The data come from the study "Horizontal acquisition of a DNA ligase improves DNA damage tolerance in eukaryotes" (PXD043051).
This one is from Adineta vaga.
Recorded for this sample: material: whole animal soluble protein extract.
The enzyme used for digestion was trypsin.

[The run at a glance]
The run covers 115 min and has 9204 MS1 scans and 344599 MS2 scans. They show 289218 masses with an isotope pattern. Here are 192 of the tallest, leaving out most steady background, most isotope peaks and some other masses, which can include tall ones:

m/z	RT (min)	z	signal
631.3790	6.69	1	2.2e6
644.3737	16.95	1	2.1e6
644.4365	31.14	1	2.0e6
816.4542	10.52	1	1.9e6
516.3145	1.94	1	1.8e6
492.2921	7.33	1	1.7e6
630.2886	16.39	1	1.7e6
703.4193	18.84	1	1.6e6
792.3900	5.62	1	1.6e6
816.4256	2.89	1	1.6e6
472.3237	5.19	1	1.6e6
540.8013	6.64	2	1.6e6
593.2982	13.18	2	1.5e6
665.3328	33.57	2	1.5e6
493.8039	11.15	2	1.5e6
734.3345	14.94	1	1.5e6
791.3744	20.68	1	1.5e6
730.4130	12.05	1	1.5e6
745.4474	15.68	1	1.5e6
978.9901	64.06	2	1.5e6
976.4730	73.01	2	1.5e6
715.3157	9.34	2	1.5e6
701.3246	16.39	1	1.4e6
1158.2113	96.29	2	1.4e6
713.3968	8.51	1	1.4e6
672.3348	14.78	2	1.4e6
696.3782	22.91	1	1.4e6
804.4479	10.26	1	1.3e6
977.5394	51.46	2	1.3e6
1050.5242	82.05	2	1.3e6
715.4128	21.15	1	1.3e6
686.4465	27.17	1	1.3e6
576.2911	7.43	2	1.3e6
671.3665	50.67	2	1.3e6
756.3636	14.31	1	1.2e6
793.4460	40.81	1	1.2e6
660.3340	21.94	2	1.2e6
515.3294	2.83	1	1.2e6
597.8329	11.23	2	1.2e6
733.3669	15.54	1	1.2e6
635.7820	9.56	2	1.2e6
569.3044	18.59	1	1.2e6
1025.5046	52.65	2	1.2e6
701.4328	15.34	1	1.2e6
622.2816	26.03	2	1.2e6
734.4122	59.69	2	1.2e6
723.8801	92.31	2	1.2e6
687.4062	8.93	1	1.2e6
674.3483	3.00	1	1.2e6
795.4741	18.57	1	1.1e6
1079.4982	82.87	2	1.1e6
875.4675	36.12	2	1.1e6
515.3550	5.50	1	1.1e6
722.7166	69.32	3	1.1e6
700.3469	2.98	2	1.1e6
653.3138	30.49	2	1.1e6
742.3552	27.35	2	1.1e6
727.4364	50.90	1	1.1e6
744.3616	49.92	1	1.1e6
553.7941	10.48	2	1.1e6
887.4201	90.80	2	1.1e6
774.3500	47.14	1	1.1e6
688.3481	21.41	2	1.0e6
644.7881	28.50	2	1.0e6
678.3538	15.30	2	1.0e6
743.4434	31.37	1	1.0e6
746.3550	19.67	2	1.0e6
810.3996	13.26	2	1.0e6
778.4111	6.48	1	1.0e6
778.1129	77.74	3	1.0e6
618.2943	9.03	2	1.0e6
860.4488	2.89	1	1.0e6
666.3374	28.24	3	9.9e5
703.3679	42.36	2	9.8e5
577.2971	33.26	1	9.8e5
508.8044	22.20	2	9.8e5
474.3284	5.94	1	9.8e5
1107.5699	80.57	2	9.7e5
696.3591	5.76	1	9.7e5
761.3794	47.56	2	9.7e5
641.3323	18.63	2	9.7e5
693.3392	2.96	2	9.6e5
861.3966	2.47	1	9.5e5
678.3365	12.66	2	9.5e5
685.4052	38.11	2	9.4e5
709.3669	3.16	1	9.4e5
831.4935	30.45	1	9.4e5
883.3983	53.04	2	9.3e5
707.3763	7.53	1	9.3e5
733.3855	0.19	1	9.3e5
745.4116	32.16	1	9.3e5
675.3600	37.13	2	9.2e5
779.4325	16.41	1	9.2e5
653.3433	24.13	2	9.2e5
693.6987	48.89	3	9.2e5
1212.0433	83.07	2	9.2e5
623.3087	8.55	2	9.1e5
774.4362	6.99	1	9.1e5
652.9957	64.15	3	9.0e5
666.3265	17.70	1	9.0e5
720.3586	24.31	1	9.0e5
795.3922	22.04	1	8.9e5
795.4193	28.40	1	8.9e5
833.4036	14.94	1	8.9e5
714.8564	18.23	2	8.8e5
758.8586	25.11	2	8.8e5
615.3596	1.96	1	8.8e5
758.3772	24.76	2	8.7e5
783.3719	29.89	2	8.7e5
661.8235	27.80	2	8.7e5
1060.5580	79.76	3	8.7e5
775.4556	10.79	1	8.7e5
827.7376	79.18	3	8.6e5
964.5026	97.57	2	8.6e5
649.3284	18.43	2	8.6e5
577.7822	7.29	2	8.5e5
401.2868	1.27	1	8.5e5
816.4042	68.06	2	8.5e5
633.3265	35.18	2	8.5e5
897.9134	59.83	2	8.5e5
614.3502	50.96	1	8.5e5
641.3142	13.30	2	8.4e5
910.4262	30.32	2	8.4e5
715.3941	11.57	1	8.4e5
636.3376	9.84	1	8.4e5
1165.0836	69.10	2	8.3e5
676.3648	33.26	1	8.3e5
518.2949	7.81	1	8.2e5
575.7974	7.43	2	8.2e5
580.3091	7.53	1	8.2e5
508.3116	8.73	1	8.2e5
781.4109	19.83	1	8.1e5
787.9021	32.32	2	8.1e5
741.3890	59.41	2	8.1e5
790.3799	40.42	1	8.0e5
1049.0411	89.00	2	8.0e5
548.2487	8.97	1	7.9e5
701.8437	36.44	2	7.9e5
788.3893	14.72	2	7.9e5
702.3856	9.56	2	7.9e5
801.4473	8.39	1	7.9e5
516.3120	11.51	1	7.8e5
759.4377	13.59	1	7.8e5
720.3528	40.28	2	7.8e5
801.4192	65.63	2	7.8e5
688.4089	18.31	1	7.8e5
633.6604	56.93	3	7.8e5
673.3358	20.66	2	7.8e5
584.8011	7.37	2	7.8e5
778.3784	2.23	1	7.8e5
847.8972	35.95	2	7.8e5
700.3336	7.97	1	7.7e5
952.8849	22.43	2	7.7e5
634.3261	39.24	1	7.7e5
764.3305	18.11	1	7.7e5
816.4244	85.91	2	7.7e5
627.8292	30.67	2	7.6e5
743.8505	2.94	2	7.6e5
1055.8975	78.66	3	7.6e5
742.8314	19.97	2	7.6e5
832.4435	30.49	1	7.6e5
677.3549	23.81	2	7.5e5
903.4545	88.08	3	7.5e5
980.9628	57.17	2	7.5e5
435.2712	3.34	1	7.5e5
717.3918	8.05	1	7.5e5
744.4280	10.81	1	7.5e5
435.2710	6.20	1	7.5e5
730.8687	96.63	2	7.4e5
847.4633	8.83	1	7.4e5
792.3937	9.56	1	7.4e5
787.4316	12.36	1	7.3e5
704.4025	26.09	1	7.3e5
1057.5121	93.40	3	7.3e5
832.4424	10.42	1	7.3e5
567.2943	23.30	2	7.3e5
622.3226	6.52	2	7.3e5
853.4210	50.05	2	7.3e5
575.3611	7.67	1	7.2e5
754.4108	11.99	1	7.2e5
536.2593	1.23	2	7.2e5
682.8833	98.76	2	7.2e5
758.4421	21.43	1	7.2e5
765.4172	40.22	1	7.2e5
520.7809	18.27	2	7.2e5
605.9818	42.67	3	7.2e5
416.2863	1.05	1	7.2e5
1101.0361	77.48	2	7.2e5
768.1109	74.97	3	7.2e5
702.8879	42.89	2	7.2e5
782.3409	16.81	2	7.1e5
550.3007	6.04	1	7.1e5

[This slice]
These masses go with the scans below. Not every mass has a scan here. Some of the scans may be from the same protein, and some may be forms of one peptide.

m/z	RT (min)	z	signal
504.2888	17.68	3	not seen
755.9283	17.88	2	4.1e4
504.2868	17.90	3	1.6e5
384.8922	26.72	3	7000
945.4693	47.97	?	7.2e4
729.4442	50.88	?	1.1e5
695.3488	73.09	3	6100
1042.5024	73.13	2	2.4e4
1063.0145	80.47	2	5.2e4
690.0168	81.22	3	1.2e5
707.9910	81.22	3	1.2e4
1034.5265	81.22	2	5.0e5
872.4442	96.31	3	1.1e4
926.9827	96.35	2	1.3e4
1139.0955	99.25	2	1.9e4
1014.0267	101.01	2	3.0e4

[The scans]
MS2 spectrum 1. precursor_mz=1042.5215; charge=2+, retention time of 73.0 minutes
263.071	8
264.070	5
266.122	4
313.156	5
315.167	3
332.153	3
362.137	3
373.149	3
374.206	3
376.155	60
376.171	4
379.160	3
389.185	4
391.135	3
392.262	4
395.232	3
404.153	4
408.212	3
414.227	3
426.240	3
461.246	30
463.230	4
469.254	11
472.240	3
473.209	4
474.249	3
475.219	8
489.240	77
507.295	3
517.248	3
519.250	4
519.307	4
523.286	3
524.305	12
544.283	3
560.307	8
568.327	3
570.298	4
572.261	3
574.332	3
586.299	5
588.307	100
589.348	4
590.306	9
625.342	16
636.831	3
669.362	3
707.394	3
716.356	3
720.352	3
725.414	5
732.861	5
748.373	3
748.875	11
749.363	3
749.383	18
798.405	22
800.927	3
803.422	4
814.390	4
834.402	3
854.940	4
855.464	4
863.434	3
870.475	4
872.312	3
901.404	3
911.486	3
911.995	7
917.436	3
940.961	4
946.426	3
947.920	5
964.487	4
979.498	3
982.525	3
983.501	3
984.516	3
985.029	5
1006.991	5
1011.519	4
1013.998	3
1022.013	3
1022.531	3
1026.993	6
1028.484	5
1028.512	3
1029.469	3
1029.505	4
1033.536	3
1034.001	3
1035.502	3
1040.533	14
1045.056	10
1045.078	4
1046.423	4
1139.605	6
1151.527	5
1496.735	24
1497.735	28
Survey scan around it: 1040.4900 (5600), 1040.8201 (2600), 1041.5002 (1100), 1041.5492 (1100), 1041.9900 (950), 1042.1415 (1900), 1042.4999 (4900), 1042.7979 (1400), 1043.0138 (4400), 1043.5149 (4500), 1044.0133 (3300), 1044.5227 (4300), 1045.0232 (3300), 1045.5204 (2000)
Proposed sequence: DM(+15.99)IIVPEMVGC(+57.02)VVGVHQGK 99%
Protein: Guanine nucleotide-binding protein subunit alpha (IZO911_LOCUS14429, A0A814CHG9, Adineta steineri)
Assignments:
b2	263.07
y3-NH3	315.17
b3	376.16
a4	461.25
y4	469.25
b4	489.24
b5-CH4SO	524.31
y5	568.33
y11^2	570.30
b5	588.31
y6	625.34
y7-NH3	707.39
y14^2	748.88
y15^2	798.41
b7	814.39
y16^2	854.94
y17^2	911.49
b17^2	940.96
y9	983.50
precursor-NH3^2	1034.00
y10	1040.53
y11	1139.61
y14	1496.74
y14 iso1	1497.74

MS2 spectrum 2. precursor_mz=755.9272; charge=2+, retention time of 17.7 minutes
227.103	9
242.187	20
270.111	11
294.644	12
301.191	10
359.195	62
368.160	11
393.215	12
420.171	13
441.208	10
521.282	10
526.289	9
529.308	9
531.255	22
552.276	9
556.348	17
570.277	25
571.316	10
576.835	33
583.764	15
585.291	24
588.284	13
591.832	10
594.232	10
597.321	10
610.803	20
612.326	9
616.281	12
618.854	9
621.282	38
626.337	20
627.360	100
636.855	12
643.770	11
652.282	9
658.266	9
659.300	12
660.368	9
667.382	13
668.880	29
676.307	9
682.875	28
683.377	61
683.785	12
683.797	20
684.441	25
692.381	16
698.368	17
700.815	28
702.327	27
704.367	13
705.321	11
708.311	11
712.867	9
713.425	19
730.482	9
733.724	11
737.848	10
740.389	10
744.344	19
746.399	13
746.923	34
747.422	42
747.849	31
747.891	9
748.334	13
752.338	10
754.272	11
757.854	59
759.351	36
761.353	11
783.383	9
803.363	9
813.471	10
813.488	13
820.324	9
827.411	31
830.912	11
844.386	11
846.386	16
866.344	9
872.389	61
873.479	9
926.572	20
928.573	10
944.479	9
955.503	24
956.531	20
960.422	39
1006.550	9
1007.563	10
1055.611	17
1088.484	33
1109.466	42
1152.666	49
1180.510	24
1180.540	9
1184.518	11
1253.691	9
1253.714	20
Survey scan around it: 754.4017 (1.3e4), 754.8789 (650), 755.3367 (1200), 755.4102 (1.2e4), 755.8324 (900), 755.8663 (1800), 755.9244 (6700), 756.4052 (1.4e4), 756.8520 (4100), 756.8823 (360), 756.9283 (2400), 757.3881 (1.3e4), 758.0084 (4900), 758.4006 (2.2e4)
Proposed sequence: KETPELEKPQAIK 99%
Protein: Guanine nucleotide-binding protein subunit alpha (IZO911_LOCUS14429, A0A814CHG9, Adineta steineri)
Assignments:
y2-H2O	242.19
b3	359.20
y5	556.35
y10^2	576.84
b5	585.29
y11-NH3^2	618.85
b11^2	626.34
y11^2	627.36
b12^2	682.88
y12-NH3^2	683.38
y6	684.44
b6	698.37
precursor-H2O^2	746.92
precursor-NH3^2	747.42
y7	813.49
b7	827.41
y8	926.57
b8	955.50
y9	1055.61
y10	1152.67
y11	1253.71

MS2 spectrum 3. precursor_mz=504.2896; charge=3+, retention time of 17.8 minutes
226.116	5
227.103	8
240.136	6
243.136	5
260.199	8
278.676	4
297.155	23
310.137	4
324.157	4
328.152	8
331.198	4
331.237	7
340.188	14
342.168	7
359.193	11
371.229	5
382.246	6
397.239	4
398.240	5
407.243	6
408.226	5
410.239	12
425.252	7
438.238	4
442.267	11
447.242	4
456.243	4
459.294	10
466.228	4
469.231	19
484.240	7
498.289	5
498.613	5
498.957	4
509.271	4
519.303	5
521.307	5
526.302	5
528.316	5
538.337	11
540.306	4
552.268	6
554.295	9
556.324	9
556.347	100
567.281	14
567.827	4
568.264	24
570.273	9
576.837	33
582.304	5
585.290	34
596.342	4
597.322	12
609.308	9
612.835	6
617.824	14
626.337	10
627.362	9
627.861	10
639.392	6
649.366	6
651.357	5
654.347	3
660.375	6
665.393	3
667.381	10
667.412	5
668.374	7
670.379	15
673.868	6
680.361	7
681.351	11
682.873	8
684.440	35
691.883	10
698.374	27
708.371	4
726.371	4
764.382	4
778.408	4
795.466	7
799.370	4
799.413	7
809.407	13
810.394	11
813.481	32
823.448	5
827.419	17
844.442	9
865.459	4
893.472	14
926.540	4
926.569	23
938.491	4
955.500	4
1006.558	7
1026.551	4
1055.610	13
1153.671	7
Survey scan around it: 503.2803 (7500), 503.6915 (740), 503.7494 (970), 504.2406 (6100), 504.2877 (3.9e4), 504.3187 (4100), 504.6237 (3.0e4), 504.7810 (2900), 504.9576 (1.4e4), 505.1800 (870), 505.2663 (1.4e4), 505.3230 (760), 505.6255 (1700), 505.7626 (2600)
The same neutral mass as scan 2, in a different charge state and at about the same time. The peaks in common include that scan's b12^2, y5, y6, y7, y8, y9, y10^2 and y11^2.
Proposed sequence: KETPELEKPQAIK 99%
Protein: Guanine nucleotide-binding protein subunit alpha (IZO911_LOCUS14429, A0A814CHG9, Adineta steineri)
Assignments:
int(PE)	227.10
b2-H2O	240.14
int(EL)	243.14
y2	260.20
y5^2	278.68
int(PQA)	297.16
int(ETP)	328.15
a3	331.20
y3	331.24
int(PEL)	340.19
b3-NH3	342.17
b3	359.19
int(LEK)	371.23
y7-H2O^2	398.24
y7^2	407.24
int(PQAI)	410.24
int(KPQA)	425.25
b4-H2O	438.24
y4-NH3	442.27
b4	456.24
y4	459.29
int(PELE)	469.23
precursor-H2O^3	498.29
precursor-NH3^3	498.61
y9-H2O^2	519.30
y9^2	528.32
y5	556.35
b5-H2O	567.28
y10-H2O^2	567.83
b5-NH3	568.26
y10^2	576.84
b10-NH3^2	582.30
b5	585.29
int(PELEK)	597.32
b11-NH3^2	617.82
b11^2	626.34
y11^2	627.36
y11^2 iso1	627.86
y6-NH3	667.41
a6	670.38
b12-H2O^2	673.87
b6-H2O	680.36
b6-NH3	681.35
b12^2	682.87
y6	684.44
y12^2	691.88
b6	698.37
y7-H2O	795.47
b7-H2O	809.41
b7-NH3	810.39
y7	813.48
b7	827.42
y8	926.57
b8-NH3	938.49
b8	955.50
y9	1055.61

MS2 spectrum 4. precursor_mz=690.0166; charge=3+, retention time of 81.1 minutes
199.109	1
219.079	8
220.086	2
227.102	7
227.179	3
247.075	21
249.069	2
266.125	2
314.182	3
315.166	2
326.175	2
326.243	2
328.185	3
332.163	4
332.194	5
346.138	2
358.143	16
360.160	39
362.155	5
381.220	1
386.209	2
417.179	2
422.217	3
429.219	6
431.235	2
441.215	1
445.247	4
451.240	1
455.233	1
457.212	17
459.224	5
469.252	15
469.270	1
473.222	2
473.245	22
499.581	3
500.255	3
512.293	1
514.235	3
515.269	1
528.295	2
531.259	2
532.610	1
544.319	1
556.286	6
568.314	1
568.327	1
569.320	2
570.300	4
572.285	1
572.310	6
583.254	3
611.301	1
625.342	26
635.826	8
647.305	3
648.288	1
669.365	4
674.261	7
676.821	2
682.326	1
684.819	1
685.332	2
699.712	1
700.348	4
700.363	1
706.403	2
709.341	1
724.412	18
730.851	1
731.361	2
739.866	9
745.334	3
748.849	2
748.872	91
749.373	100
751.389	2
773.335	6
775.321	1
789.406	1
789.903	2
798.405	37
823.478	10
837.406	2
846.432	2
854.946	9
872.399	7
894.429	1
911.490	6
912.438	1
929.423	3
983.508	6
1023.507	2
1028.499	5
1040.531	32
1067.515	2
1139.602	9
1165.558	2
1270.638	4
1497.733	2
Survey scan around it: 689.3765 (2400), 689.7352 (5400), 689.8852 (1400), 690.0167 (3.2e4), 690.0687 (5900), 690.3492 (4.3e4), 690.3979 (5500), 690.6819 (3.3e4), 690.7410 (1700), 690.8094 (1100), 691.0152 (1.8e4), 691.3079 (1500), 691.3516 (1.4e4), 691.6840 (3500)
Against scan 1, the neutral mass is about 16.00 Da lighter. Recurring here: that scan's y6, y9, y10, y11, y11^2, y14^2, y16^2 and y17^2. Shifted by that mass: scan 1's b2 to 247.08, b3 to 360.16, b4 to 473.25, b5 to 572.31, b7 to 798.41.
Proposed sequence: DMIIVPEMVGC(+57.02)VVGVHQGK 99%
Protein: Guanine nucleotide-binding protein subunit alpha (IZO911_LOCUS14429, A0A814CHG9, Adineta steineri)
Assignments:
int(PE-CO)	199.11
a2	219.08
int(PE)	227.10
b2	247.08
int(HQ)	266.13
y3-H2O	314.18
y3-NH3	315.17
int(IIV)	326.24
a3	332.16
y3	332.19
int(PEM)	358.14
b3	360.16
int(EMVG)	417.18
int(GVHQ)	422.22
a4	445.25
y4-H2O	451.24
b4-H2O	455.23
int(VPEM)	457.21
y4	469.25
b4	473.25
int(PEMVG)	514.24
a5	544.32
y5	568.31
y11^2	570.30
b5	572.31
y6	625.34
y12^2	635.83
b6	669.37
int(PEMVGC(+57.02))	674.26
y13^2	700.35
y7	724.41
y14-H2O^2	739.87
y14^2	748.87
y14^2 iso1	749.37
y15-H2O^2	789.41
y15-NH3^2	789.90
b7	798.41
y8	823.48
y16-NH3^2	846.43
y16^2	854.95
y17^2	911.49
y9	983.51
y10-NH3	1023.51
y10	1040.53
b10-H2O	1067.52
y11	1139.60
y12	1270.64

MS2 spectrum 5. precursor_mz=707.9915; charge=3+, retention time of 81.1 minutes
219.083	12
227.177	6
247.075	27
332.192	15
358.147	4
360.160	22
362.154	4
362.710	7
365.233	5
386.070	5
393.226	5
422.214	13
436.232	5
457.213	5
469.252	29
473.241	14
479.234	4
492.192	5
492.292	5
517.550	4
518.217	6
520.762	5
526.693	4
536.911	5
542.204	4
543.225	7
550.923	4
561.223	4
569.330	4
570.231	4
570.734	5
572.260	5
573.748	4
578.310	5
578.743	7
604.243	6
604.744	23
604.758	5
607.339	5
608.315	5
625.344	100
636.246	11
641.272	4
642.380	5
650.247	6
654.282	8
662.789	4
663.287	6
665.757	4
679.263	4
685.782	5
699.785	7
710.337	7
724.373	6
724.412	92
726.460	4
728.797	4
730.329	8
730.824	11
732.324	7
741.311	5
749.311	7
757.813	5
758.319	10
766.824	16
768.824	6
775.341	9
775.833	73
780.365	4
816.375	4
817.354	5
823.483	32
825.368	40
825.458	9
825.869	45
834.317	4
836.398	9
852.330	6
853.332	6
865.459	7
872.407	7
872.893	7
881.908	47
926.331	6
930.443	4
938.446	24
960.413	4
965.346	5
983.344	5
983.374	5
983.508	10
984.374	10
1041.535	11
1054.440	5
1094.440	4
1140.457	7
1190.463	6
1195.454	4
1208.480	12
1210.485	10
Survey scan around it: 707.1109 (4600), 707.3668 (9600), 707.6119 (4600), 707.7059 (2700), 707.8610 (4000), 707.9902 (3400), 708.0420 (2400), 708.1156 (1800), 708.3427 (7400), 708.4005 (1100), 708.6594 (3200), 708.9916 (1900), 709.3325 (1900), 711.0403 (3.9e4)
Against scan 1, the neutral mass is about 37.92 Da heavier. The peaks in common include scan 1's y4, y6 and y9.
Proposed sequence: DMIIVPEM(+15.99)VGC(+57.02)VVGVHQGK, carrying a calcium ion in place of two protons (+37.947 Da) at an undetermined site 75% or DMIIVP(+15.99)EMVGC(+57.02)VVGVHQGK, carrying a calcium ion in place of two protons (+37.947 Da) at an undetermined site 10%
The peaks do not settle the modification site.
Protein: Guanine nucleotide-binding protein subunit alpha (IZO911_LOCUS14429, A0A814CHG9, Adineta steineri)
Assignments, taking the likeliest candidate:
a2	219.08
int(II)	227.18
b2	247.08
y3	332.19
b3	360.16
y7^2	362.71
int(VGVH)	393.23
int(GVHQ)	422.21
y4	469.25
b4	473.24
y10^2	520.76
y6-NH3	608.32
y6	625.34
y7	724.41
y14-H2O^2	766.82
y14^2	775.83
y15-H2O^2	816.38
y8	823.48
y15^2	825.37
y15^2 iso1	825.87
y16^2	881.91
y17^2	938.45
b8	983.37
y9	983.51

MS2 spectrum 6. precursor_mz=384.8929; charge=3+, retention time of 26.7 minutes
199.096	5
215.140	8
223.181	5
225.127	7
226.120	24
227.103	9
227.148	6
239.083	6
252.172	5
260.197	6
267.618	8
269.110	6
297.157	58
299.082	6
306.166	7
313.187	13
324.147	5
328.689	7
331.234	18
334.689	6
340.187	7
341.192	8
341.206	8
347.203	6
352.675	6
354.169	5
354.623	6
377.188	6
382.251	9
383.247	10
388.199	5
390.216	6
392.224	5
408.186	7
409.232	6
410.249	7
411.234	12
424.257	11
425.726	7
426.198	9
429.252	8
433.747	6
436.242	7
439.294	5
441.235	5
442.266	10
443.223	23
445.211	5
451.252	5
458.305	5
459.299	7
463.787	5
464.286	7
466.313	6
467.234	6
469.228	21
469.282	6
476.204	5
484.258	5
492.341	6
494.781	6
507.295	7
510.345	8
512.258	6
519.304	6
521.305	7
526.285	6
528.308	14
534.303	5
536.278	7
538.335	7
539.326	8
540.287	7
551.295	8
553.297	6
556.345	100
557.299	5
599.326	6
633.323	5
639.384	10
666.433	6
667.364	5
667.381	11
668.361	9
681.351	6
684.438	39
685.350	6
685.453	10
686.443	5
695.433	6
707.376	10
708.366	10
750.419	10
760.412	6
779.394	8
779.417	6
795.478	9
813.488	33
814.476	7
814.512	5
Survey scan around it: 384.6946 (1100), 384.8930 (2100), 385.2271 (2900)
Against scan 2, the neutral mass is about 358.18 Da lighter. The peaks in common include scan 2's y5, y6 and y7. Moved by the same mass: scan 2's b5 to 227.10 (b2 here), b6 to 340.19 (b3 here), b7 to 469.23 (b4 here).
Proposed sequence: PELEKPQAIK 99%
Protein: Guanine nucleotide-binding protein subunit alpha (IZO911_LOCUS14429, A0A814CHG9, Adineta steineri)
Assignments:
b2	227.10
y2	260.20
int(PQA)	297.16
int(QAI)	313.19
y3	331.23
b3	340.19
a4	441.24
y4-NH3	442.27
y8^2	463.79
b4	469.23
b9-H2O^2	494.78
y9-H2O^2	519.30
y9^2	528.31
y5	556.35
y6	684.44
y7-H2O	795.48
y7	813.49

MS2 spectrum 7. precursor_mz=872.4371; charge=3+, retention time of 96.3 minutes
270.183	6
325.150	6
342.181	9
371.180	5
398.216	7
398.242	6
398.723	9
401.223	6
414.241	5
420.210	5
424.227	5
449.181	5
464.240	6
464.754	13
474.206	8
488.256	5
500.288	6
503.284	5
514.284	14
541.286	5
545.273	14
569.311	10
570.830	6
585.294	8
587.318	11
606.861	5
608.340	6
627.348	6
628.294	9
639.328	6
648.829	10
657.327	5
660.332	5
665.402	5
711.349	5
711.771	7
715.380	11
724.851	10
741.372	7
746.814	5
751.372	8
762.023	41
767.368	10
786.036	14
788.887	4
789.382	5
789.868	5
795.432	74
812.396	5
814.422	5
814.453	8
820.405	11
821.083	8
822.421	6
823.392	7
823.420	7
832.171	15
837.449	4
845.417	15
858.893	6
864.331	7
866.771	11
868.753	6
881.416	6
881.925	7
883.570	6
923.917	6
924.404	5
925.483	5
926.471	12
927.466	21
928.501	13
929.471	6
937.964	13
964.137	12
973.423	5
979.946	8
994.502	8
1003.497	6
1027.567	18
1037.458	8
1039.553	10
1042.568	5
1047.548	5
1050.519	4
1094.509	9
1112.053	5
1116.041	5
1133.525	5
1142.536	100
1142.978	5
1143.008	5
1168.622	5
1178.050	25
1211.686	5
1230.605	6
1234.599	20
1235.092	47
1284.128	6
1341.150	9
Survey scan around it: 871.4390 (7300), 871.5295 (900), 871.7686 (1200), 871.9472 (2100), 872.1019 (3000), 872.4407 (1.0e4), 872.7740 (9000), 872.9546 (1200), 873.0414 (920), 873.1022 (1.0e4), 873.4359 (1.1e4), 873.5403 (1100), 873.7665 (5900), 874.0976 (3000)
Proposed sequence: GVDLDQLLDLNTEQLMPLLHC(+57.02)R with a sodium ion in place of a proton (+21.982 Da) (unlocalised) 35% or GVDLDQLLDLNTEQLMPLIHC(+57.02)R and a sodium ion in place of a proton (+21.982 Da), position not fixed by the fragments 5%
These differ only by I and L, which have the same mass.
Protein: Guanine nucleotide-binding protein subunit alpha (IZO911_LOCUS14429, A0A814CHG9, Adineta steineri), if the peptide is right
Assignments, taking the likeliest candidate:
y6^2	398.22
y4	585.29
b6	628.29
y10^2	648.83
b7	741.37
y6	795.43
y20^3	820.41
b8-NH3	837.45
precursor-NH3^3	866.77
y14^2	881.42
y7	926.47
y15^2	937.96
y16^2	994.50
y8	1039.55
y18^2	1116.04

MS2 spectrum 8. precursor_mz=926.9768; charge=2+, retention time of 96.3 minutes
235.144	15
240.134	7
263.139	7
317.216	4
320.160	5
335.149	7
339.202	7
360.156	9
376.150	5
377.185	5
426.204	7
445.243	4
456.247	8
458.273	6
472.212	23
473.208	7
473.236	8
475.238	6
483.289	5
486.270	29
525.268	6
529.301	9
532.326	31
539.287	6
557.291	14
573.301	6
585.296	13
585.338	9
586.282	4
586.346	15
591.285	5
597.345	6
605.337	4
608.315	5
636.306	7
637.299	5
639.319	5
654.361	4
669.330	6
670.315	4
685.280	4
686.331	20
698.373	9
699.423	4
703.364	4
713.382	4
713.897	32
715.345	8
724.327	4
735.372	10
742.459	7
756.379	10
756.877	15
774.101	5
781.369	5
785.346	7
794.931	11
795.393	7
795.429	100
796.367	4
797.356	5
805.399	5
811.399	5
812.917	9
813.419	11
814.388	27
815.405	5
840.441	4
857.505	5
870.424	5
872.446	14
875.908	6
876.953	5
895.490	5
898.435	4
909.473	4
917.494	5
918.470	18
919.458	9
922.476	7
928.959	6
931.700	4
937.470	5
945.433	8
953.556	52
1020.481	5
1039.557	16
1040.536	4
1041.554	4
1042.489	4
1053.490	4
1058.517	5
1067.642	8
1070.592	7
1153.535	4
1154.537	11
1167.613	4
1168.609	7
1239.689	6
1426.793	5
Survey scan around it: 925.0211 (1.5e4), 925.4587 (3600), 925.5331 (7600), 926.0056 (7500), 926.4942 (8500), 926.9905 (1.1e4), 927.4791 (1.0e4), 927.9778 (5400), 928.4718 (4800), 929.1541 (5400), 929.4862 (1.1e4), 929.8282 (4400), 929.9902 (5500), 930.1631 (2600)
Proposed sequence: LDLNTEQLMPLLHC(+57.02)R 85% or LDLNTEQLMPLIHC(+57.02)R 15%
These differ only by I and L, which have the same mass.
Protein: Guanine nucleotide-binding protein subunit alpha (IZO911_LOCUS14429, A0A814CHG9, Adineta steineri)
Assignments, taking the likeliest candidate:
y2	335.15
b4	456.25
y3	472.21
a5	529.30
b5-H2O	539.29
b5	557.29
y4	585.30
b6	686.33
y5	698.37
y12^2	756.38
y12^2 iso1	756.88
y6	795.43
b7-NH3	797.36
y13^2	812.92
y13^2 iso1	813.42
b7	814.39
y14^2	870.42
b8-H2O	909.47
precursor-NH3^2	918.47
y8	1039.56
b9	1058.52
y9	1167.61

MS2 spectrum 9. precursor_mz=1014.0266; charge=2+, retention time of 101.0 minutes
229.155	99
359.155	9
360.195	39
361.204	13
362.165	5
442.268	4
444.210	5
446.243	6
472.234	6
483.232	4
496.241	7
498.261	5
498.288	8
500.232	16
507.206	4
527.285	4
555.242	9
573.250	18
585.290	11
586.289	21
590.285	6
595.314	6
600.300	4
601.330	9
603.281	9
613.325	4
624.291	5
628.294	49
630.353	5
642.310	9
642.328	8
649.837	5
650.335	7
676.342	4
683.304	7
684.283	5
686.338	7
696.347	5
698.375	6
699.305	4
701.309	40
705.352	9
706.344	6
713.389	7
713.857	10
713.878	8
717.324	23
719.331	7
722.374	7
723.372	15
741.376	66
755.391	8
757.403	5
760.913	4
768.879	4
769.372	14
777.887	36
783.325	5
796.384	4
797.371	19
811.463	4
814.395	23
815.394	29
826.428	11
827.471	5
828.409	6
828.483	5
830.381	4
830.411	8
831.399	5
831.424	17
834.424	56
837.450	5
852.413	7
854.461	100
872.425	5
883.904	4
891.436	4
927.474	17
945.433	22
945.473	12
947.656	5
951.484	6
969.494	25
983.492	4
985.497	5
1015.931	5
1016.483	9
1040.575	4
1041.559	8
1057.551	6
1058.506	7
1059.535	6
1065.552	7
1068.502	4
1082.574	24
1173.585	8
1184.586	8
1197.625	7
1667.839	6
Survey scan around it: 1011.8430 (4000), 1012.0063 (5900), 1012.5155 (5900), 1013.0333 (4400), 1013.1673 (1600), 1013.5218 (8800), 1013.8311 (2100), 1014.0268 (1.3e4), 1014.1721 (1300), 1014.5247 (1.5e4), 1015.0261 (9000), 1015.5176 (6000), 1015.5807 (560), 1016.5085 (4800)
Proposed sequence: GVDLDQLLDLNTEQLMPL 99%
Protein: Guanine nucleotide-binding protein subunit alpha (IZO911_LOCUS14429, A0A814CHG9, Adineta steineri)
Assignments:
y2	229.16
int(TEQ)	359.16
y3	360.20
int(DLNT)	444.21
b5	500.23
a6	600.30
y5	601.33
b6	628.29
b7-H2O	723.37
b7	741.38
y7-NH3	814.40
y7	831.42
b8-NH3	837.45
b8	854.46
y8-H2O	927.47
y8	945.47
b9-H2O	951.48
b9	969.49
b10-NH3	1065.55
b10	1082.57
y10	1173.59
b15	1667.84

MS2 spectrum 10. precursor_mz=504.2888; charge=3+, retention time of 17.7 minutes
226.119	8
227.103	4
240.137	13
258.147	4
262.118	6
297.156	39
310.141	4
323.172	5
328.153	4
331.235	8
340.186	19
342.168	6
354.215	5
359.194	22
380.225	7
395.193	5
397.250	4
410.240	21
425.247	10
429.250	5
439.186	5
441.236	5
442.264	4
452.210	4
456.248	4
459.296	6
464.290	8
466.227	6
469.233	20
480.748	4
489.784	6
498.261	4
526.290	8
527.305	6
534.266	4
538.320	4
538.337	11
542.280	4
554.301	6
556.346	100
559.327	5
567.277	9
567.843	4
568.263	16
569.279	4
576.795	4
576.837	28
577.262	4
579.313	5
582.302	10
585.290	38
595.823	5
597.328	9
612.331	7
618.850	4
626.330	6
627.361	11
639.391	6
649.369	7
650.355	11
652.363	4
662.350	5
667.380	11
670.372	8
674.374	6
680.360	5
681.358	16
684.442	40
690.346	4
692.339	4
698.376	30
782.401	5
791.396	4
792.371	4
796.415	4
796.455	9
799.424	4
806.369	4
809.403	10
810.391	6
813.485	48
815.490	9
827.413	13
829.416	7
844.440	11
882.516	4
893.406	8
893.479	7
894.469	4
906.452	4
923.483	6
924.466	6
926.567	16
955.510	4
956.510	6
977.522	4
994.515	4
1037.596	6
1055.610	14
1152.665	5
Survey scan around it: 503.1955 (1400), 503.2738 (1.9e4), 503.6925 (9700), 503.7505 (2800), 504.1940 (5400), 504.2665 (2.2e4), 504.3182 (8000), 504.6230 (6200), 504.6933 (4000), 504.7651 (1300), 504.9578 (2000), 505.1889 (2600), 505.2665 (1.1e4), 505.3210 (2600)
The same precursor as scan 3 and at about the same time. The peaks in common include scan 3's y4, y5, y6, y7, y8, y9, y10^2 and y11^2.
Proposed sequence: KETPELEKPQAIK 99%
Protein: Guanine nucleotide-binding protein subunit alpha (IZO911_LOCUS14429, A0A814CHG9, Adineta steineri)
Assignments:
int(PQ)	226.12
int(PE)	227.10
b2-H2O	240.14
b2	258.15
int(PQA)	297.16
int(ETP-H2O)	310.14
int(ETP)	328.15
y3	331.24
int(PEL)	340.19
b3-NH3	342.17
int(KPQ)	354.22
b3	359.19
int(PQAI)	410.24
int(TPEL)	441.24
y4-NH3	442.26
b4	456.25
y4	459.30
int(PELE)	469.23
y5	556.35
b5-H2O	567.28
b5-NH3	568.26
y10^2	576.84
b10-NH3^2	582.30
b5	585.29
int(PELEK)	597.33
y11-NH3^2	618.85
b11^2	626.33
y11^2	627.36
b6-H2O	680.36
b6-NH3	681.36
y6	684.44
b6	698.38
y7-NH3	796.46
a7	799.42
b7-H2O	809.40
b7-NH3	810.39
y7	813.49
b7	827.41
y8	926.57
b8	955.51
y9-H2O	1037.60
y9	1055.61
y10	1152.67

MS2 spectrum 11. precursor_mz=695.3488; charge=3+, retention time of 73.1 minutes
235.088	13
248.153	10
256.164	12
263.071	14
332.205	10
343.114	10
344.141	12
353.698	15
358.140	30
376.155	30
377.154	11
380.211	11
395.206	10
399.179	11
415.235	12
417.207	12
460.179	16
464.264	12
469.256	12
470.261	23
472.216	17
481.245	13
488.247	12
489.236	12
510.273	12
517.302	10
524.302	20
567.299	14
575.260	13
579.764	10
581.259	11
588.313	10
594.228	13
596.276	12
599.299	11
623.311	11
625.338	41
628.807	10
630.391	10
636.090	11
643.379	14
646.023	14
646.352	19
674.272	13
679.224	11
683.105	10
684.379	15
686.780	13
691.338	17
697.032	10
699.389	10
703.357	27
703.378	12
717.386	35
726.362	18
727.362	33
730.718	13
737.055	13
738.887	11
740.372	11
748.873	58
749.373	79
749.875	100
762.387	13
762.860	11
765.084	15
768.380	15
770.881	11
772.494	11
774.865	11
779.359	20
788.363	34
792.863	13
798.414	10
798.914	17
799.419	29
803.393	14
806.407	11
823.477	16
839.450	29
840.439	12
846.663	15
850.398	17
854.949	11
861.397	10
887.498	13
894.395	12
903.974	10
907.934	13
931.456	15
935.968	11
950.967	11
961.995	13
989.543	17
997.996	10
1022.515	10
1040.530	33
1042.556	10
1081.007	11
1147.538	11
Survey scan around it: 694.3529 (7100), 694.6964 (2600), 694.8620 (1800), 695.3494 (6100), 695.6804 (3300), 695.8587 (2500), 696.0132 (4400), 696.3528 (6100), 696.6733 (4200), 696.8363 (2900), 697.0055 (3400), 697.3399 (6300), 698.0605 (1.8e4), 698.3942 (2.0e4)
Same neutral mass as scan 1, at another charge and at about the same time. Shared peaks include that scan's b4, b5, y4, y6, y10, y14^2, y15^2 and y16^2.
Proposed sequence: DM(+15.99)IIVPEMVGC(+57.02)VVGVHQGK 90%
Protein: Guanine nucleotide-binding protein subunit alpha (IZO911_LOCUS14429, A0A814CHG9, Adineta steineri)
Assignments:
b2	263.07
b3-H2O	358.14
b3	376.16
y4	469.26
b4	489.24
b5	588.31
y6	625.34
y13-H2O^2	691.34
y14-NH3^2	740.37
y14^2	748.87
y14^2 iso1	749.37
y14^2 iso2	749.88
y15^2	798.41
y15^2 iso1	798.91
y15^2 iso2	799.42
y8	823.48
y16^2	854.95
y10	1040.53
Apparently also in the isolation window: HVINFDLPTDIDEYVHR, charge 3, m/z 695.01; its peaks: b4 464.26, y5 703.36, b6 726.36, y9 1147.54

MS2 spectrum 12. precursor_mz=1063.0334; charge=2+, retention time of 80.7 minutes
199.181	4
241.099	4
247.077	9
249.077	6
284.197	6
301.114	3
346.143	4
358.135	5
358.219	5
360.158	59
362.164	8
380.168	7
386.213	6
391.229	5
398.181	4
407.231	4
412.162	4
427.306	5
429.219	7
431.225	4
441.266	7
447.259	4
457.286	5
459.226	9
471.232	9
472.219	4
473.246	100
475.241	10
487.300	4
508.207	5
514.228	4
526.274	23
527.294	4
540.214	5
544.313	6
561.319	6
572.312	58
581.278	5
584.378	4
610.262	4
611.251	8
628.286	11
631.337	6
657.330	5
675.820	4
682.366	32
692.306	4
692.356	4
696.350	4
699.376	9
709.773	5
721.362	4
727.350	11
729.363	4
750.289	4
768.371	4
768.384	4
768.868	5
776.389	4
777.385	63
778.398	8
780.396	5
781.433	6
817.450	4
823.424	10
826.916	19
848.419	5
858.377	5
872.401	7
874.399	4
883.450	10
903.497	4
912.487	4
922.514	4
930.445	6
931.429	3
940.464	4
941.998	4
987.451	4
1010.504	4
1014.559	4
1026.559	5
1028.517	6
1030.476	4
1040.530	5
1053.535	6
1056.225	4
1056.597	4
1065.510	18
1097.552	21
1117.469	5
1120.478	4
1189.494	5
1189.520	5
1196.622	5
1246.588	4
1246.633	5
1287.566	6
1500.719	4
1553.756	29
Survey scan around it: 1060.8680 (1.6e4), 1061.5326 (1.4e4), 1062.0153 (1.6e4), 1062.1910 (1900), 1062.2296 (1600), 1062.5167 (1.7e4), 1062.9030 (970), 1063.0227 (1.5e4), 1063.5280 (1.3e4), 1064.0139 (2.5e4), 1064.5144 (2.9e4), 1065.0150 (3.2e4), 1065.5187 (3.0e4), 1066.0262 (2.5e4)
Compared with scan 4, this peptide measures about 57.02 Da heavier. Shared peaks include scan 4's b2, b3, b4 and b5. Moved by the same mass: scan 4's y4 to 526.27, y6 to 682.37, y7 to 781.43, y9 to 1040.53, y10 to 1097.55.
Proposed sequence: DMIIVPEMVGC(+57.02)VVGVH(+57.02)QGK 65% or DMIIVPEMVGC(+57.02)VVGVHQGK(+57.02) 5%
The peaks do not settle the modification site.
Protein: Guanine nucleotide-binding protein subunit alpha (IZO911_LOCUS14429, A0A814CHG9, Adineta steineri), if the peptide is right
Assignments, taking the likeliest candidate:
b2	247.08
int(MII)	358.22
b3	360.16
int(H(+57.02)QG)	380.17
int(MIIV)	457.29
b4	473.25
y4	526.27
b5	572.31
y6	682.37
y14-H2O^2	768.37
y14-NH3^2	768.87
y14^2	777.39
b7-H2O	780.40
y7	781.43
y15^2	826.92
y16^2	883.45
b9-H2O	1010.50
b9	1028.52
y9	1040.53
y10	1097.55
y11	1196.62
b14	1500.72
y14	1553.76

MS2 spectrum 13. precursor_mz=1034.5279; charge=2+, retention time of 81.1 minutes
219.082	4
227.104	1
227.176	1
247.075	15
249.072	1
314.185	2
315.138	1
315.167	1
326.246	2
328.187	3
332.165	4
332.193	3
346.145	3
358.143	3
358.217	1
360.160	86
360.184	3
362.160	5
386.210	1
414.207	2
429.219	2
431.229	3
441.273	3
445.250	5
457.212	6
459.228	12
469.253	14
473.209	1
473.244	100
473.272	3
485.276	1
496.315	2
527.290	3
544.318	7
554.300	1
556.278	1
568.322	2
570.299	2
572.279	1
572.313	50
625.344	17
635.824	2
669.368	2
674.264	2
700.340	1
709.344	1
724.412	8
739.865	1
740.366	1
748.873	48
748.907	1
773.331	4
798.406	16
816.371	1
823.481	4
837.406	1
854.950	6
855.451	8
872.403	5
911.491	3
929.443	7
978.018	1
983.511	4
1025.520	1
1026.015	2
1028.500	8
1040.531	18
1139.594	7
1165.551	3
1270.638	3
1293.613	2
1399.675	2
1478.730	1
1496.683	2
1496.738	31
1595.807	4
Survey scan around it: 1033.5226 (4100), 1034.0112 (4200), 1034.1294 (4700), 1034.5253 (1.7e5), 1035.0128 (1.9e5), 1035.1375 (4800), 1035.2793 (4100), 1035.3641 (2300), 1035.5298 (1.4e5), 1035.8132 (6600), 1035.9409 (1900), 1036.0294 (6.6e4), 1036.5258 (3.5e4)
The same neutral mass as scan 4, in a different charge state and at about the same time. Shared peaks include scan 4's y11, y11^2, y12, y12^2, y13^2, y14^2, y16^2 and y17^2.
Proposed sequence: DMIIVPEMVGC(+57.02)VVGVHQGK 99%
Protein: Guanine nucleotide-binding protein subunit alpha (IZO911_LOCUS14429, A0A814CHG9, Adineta steineri)
Assignments:
a2	219.08
int(PE)	227.10
int(II)	227.18
b2	247.08
y3-H2O	314.19
y3-NH3	315.17
int(IIV)	326.25
a3	332.17
y3	332.19
int(PEM)	358.14
int(MII)	358.22
b3	360.16
a4	445.25
int(VPEM)	457.21
y4	469.25
b4	473.24
a5	544.32
b5-H2O	554.30
y5	568.32
y11^2	570.30
b5	572.31
y6	625.34
y12^2	635.82
b6	669.37
int(PEMVGC(+57.02))	674.26
y13^2	700.34
y7	724.41
y14-H2O^2	739.87
y14-NH3^2	740.37
y14^2	748.87
b7	798.41
y8	823.48
y16^2	854.95
y16^2 iso1	855.45
y17^2	911.49
b8	929.44
y9	983.51
precursor-H2O^2	1025.52
precursor-NH3^2	1026.02
y10	1040.53
y11	1139.59
y12	1270.64
y13	1399.68
y14-H2O	1478.73
y14	1496.74
y15	1595.81

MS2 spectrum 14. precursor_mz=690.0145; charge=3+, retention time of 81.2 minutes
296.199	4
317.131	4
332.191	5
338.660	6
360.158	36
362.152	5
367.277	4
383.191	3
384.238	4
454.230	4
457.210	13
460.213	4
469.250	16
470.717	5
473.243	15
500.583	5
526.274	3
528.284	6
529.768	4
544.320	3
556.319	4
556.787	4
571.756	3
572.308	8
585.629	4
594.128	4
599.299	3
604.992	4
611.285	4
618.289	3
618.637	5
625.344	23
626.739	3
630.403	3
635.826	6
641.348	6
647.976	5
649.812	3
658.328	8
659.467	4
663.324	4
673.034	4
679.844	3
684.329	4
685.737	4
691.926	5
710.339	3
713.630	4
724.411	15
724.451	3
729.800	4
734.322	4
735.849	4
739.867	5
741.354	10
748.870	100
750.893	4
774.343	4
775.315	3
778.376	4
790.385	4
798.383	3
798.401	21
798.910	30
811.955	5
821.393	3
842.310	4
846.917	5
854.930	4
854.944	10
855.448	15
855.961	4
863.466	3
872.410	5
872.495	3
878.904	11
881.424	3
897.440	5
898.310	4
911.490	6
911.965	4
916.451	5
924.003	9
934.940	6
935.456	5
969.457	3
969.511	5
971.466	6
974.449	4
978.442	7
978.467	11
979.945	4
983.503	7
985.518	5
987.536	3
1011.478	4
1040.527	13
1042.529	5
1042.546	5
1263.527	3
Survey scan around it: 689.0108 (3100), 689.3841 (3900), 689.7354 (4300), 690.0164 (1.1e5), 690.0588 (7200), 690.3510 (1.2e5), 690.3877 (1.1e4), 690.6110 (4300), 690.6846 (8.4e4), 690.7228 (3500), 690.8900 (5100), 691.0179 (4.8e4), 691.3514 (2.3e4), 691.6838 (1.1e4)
The same precursor as scan 4 and at about the same time. Recurring here: that scan's y6, y7, y9, y10, y12^2, y14^2, y16^2 and y17^2.
Proposed sequence: DMIIVPEMVGC(+57.02)VVGVHQGK 99%
Protein: Guanine nucleotide-binding protein subunit alpha (IZO911_LOCUS14429, A0A814CHG9, Adineta steineri)
Assignments:
y3	332.19
b3	360.16
int(VPEM)	457.21
y4	469.25
b4	473.24
b5	572.31
y6	625.34
y12^2	635.83
precursor-NH3^3	684.33
y7	724.41
y14-H2O^2	739.87
y14^2	748.87
b7	798.40
y16^2	854.94
y16^2 iso1	855.45
y17^2	911.49
y9	983.50
y10	1040.53

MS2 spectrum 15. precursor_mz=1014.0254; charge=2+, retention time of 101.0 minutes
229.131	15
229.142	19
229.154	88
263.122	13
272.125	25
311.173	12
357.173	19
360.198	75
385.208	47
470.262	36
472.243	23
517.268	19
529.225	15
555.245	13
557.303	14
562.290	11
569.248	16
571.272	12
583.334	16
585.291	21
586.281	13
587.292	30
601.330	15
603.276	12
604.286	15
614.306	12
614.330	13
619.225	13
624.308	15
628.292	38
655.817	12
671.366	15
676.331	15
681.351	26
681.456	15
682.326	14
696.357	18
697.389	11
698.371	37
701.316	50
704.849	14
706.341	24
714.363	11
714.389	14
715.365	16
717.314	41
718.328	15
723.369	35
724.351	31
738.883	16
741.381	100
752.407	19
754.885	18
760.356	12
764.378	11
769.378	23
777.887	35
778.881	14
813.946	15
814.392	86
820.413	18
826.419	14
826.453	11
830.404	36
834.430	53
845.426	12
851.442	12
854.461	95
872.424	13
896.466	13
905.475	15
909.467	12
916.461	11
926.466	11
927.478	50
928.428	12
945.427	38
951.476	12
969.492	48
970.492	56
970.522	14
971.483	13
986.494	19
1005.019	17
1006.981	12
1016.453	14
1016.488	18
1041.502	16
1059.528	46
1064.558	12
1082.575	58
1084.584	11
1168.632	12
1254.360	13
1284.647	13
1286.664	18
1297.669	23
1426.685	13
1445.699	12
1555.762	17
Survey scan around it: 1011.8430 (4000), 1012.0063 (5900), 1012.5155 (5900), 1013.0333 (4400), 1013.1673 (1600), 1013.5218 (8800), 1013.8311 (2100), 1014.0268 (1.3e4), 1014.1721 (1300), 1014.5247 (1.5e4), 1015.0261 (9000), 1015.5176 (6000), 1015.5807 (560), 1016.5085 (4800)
The same precursor as scan 9 and at about the same time. The peaks in common include that scan's b6, b7, b8, b9, b10, y2, y3 and y5.
Proposed sequence: GVDLDQLLDLNTEQLMPL 99%
Protein: Guanine nucleotide-binding protein subunit alpha (IZO911_LOCUS14429, A0A814CHG9, Adineta steineri)
Assignments:
y2	229.15
b3	272.13
y3	360.20
b4	385.21
int(LDQL)	470.26
int(TEQL)	472.24
y5	601.33
b6	628.29
b7-H2O	723.37
b7-NH3	724.35
b7	741.38
y7-NH3	814.39
b8	854.46
y8-H2O	927.48
y8-NH3	928.43
b9-H2O	951.48
b9	969.49
b9 iso1	970.49
precursor-H2O^2	1005.02
b10-H2O	1064.56
b10	1082.58
y11	1286.66
b12	1297.67
b13	1426.69

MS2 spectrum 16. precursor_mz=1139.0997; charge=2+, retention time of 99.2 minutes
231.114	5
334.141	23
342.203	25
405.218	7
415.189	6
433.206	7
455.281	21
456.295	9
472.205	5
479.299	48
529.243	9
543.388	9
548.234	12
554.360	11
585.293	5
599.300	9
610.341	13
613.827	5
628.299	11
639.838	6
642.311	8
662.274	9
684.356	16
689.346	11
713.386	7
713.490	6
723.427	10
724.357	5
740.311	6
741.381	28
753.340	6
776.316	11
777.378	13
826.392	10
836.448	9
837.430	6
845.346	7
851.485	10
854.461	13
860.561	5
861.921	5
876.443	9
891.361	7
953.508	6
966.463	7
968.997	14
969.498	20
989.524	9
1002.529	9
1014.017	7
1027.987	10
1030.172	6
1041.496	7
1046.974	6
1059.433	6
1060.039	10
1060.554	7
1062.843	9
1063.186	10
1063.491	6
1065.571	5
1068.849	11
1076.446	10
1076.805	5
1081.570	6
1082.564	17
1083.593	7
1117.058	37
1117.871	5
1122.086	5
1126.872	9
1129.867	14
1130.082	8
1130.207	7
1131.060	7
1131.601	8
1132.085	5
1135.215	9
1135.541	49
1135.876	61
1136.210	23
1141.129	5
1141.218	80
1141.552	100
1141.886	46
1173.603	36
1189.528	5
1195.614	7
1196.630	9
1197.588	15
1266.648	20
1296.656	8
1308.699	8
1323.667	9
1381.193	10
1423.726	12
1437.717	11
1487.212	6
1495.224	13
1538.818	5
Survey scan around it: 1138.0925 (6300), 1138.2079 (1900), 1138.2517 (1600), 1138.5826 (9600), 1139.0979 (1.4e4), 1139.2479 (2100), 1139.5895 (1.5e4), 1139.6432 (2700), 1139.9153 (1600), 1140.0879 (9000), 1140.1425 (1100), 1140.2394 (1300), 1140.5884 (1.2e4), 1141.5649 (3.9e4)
Compared with scan 9, this peptide measures about 250.15 Da heavier. Recurring here: scan 9's b6, b7, b8, b9 and b10. Moved by the same mass: that scan's y2 to 479.30 (y4 here), y3 to 610.34 (y5 here), y5 to 851.49 (y7 here), y7 to 1081.57 (y9 here), y8 to 1195.61 (y10 here).
Proposed sequence: GVDLDQLLDLNTEQLMPLLH 85% or GVDLDQLLDLNTEQLMPLIH 15%
These differ only by I and L, which have the same mass.
Protein: Guanine nucleotide-binding protein subunit alpha (IZO911_LOCUS14429, A0A814CHG9, Adineta steineri)
Assignments, taking the likeliest candidate:
y4	479.30
y5	610.34
b6	628.30
a7	713.39
y6	723.43
b7-NH3	724.36
b7	741.38
b8-H2O	836.45
b8-NH3	837.43
y7	851.49
b8	854.46
b9	969.50
y9	1081.57
b10	1082.56
precursor-H2O^2	1130.08
y10	1195.61
b11	1196.63
y11	1308.70
y12	1423.73

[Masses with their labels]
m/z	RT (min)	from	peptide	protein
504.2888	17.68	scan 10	KETPELEKPQAIK	Guanine nucleotide-binding protein subunit alpha (A0A814CHG9)
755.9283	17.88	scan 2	KETPELEKPQAIK	Guanine nucleotide-binding protein subunit alpha (A0A814CHG9)
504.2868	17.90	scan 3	KETPELEKPQAIK	Guanine nucleotide-binding protein subunit alpha (A0A814CHG9)
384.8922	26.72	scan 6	PELEKPQAIK	Guanine nucleotide-binding protein subunit alpha (A0A814CHG9)
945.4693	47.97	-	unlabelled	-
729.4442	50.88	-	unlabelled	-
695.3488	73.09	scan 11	DM(+15.99)IIVPEMVGC(+57.02)VVGVHQGK	Guanine nucleotide-binding protein subunit alpha (A0A814CHG9)
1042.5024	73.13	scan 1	DM(+15.99)IIVPEMVGC(+57.02)VVGVHQGK	Guanine nucleotide-binding protein subunit alpha (A0A814CHG9)
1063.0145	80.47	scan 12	DMIIVPEMVGC(+57.02)VVGVH(+57.02)QGK (uncertain)	Guanine nucleotide-binding protein subunit alpha (A0A814CHG9), if the peptide is right
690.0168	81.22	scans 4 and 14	DMIIVPEMVGC(+57.02)VVGVHQGK	Guanine nucleotide-binding protein subunit alpha (A0A814CHG9)
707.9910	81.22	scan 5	DMIIVPEM(+15.99)VGC(+57.02)VVGVHQGK and a calcium ion in place of two protons (+37.947 Da), position not fixed by the fragments (site uncertain)	Guanine nucleotide-binding protein subunit alpha (A0A814CHG9)
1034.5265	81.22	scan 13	DMIIVPEMVGC(+57.02)VVGVHQGK	Guanine nucleotide-binding protein subunit alpha (A0A814CHG9)
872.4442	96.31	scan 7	GVDLDQLLDLNTEQLMPLLHC(+57.02)R with a sodium ion in place of a proton (+21.982 Da) (unlocalised) (only a guess)	Guanine nucleotide-binding protein subunit alpha (A0A814CHG9), if the peptide is right
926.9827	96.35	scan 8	LDLNTEQLMPLLHC(+57.02)R	Guanine nucleotide-binding protein subunit alpha (A0A814CHG9)
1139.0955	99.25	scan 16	GVDLDQLLDLNTEQLMPLLH	Guanine nucleotide-binding protein subunit alpha (A0A814CHG9)
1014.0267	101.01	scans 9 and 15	GVDLDQLLDLNTEQLMPL	Guanine nucleotide-binding protein subunit alpha (A0A814CHG9)

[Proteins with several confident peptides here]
- Scans 1, 2, 3, 4, 5, 6, 8, 9, 10, 11, 13, 14, 15 and 16: 6 peptides of Guanine nucleotide-binding protein subunit alpha (IZO911_LOCUS14429, A0A814CHG9, Adineta steineri). These scans cover residues 384-405, 430-442 and 447-465 of its 510 residues. Scans 7 and 12 may belong here too.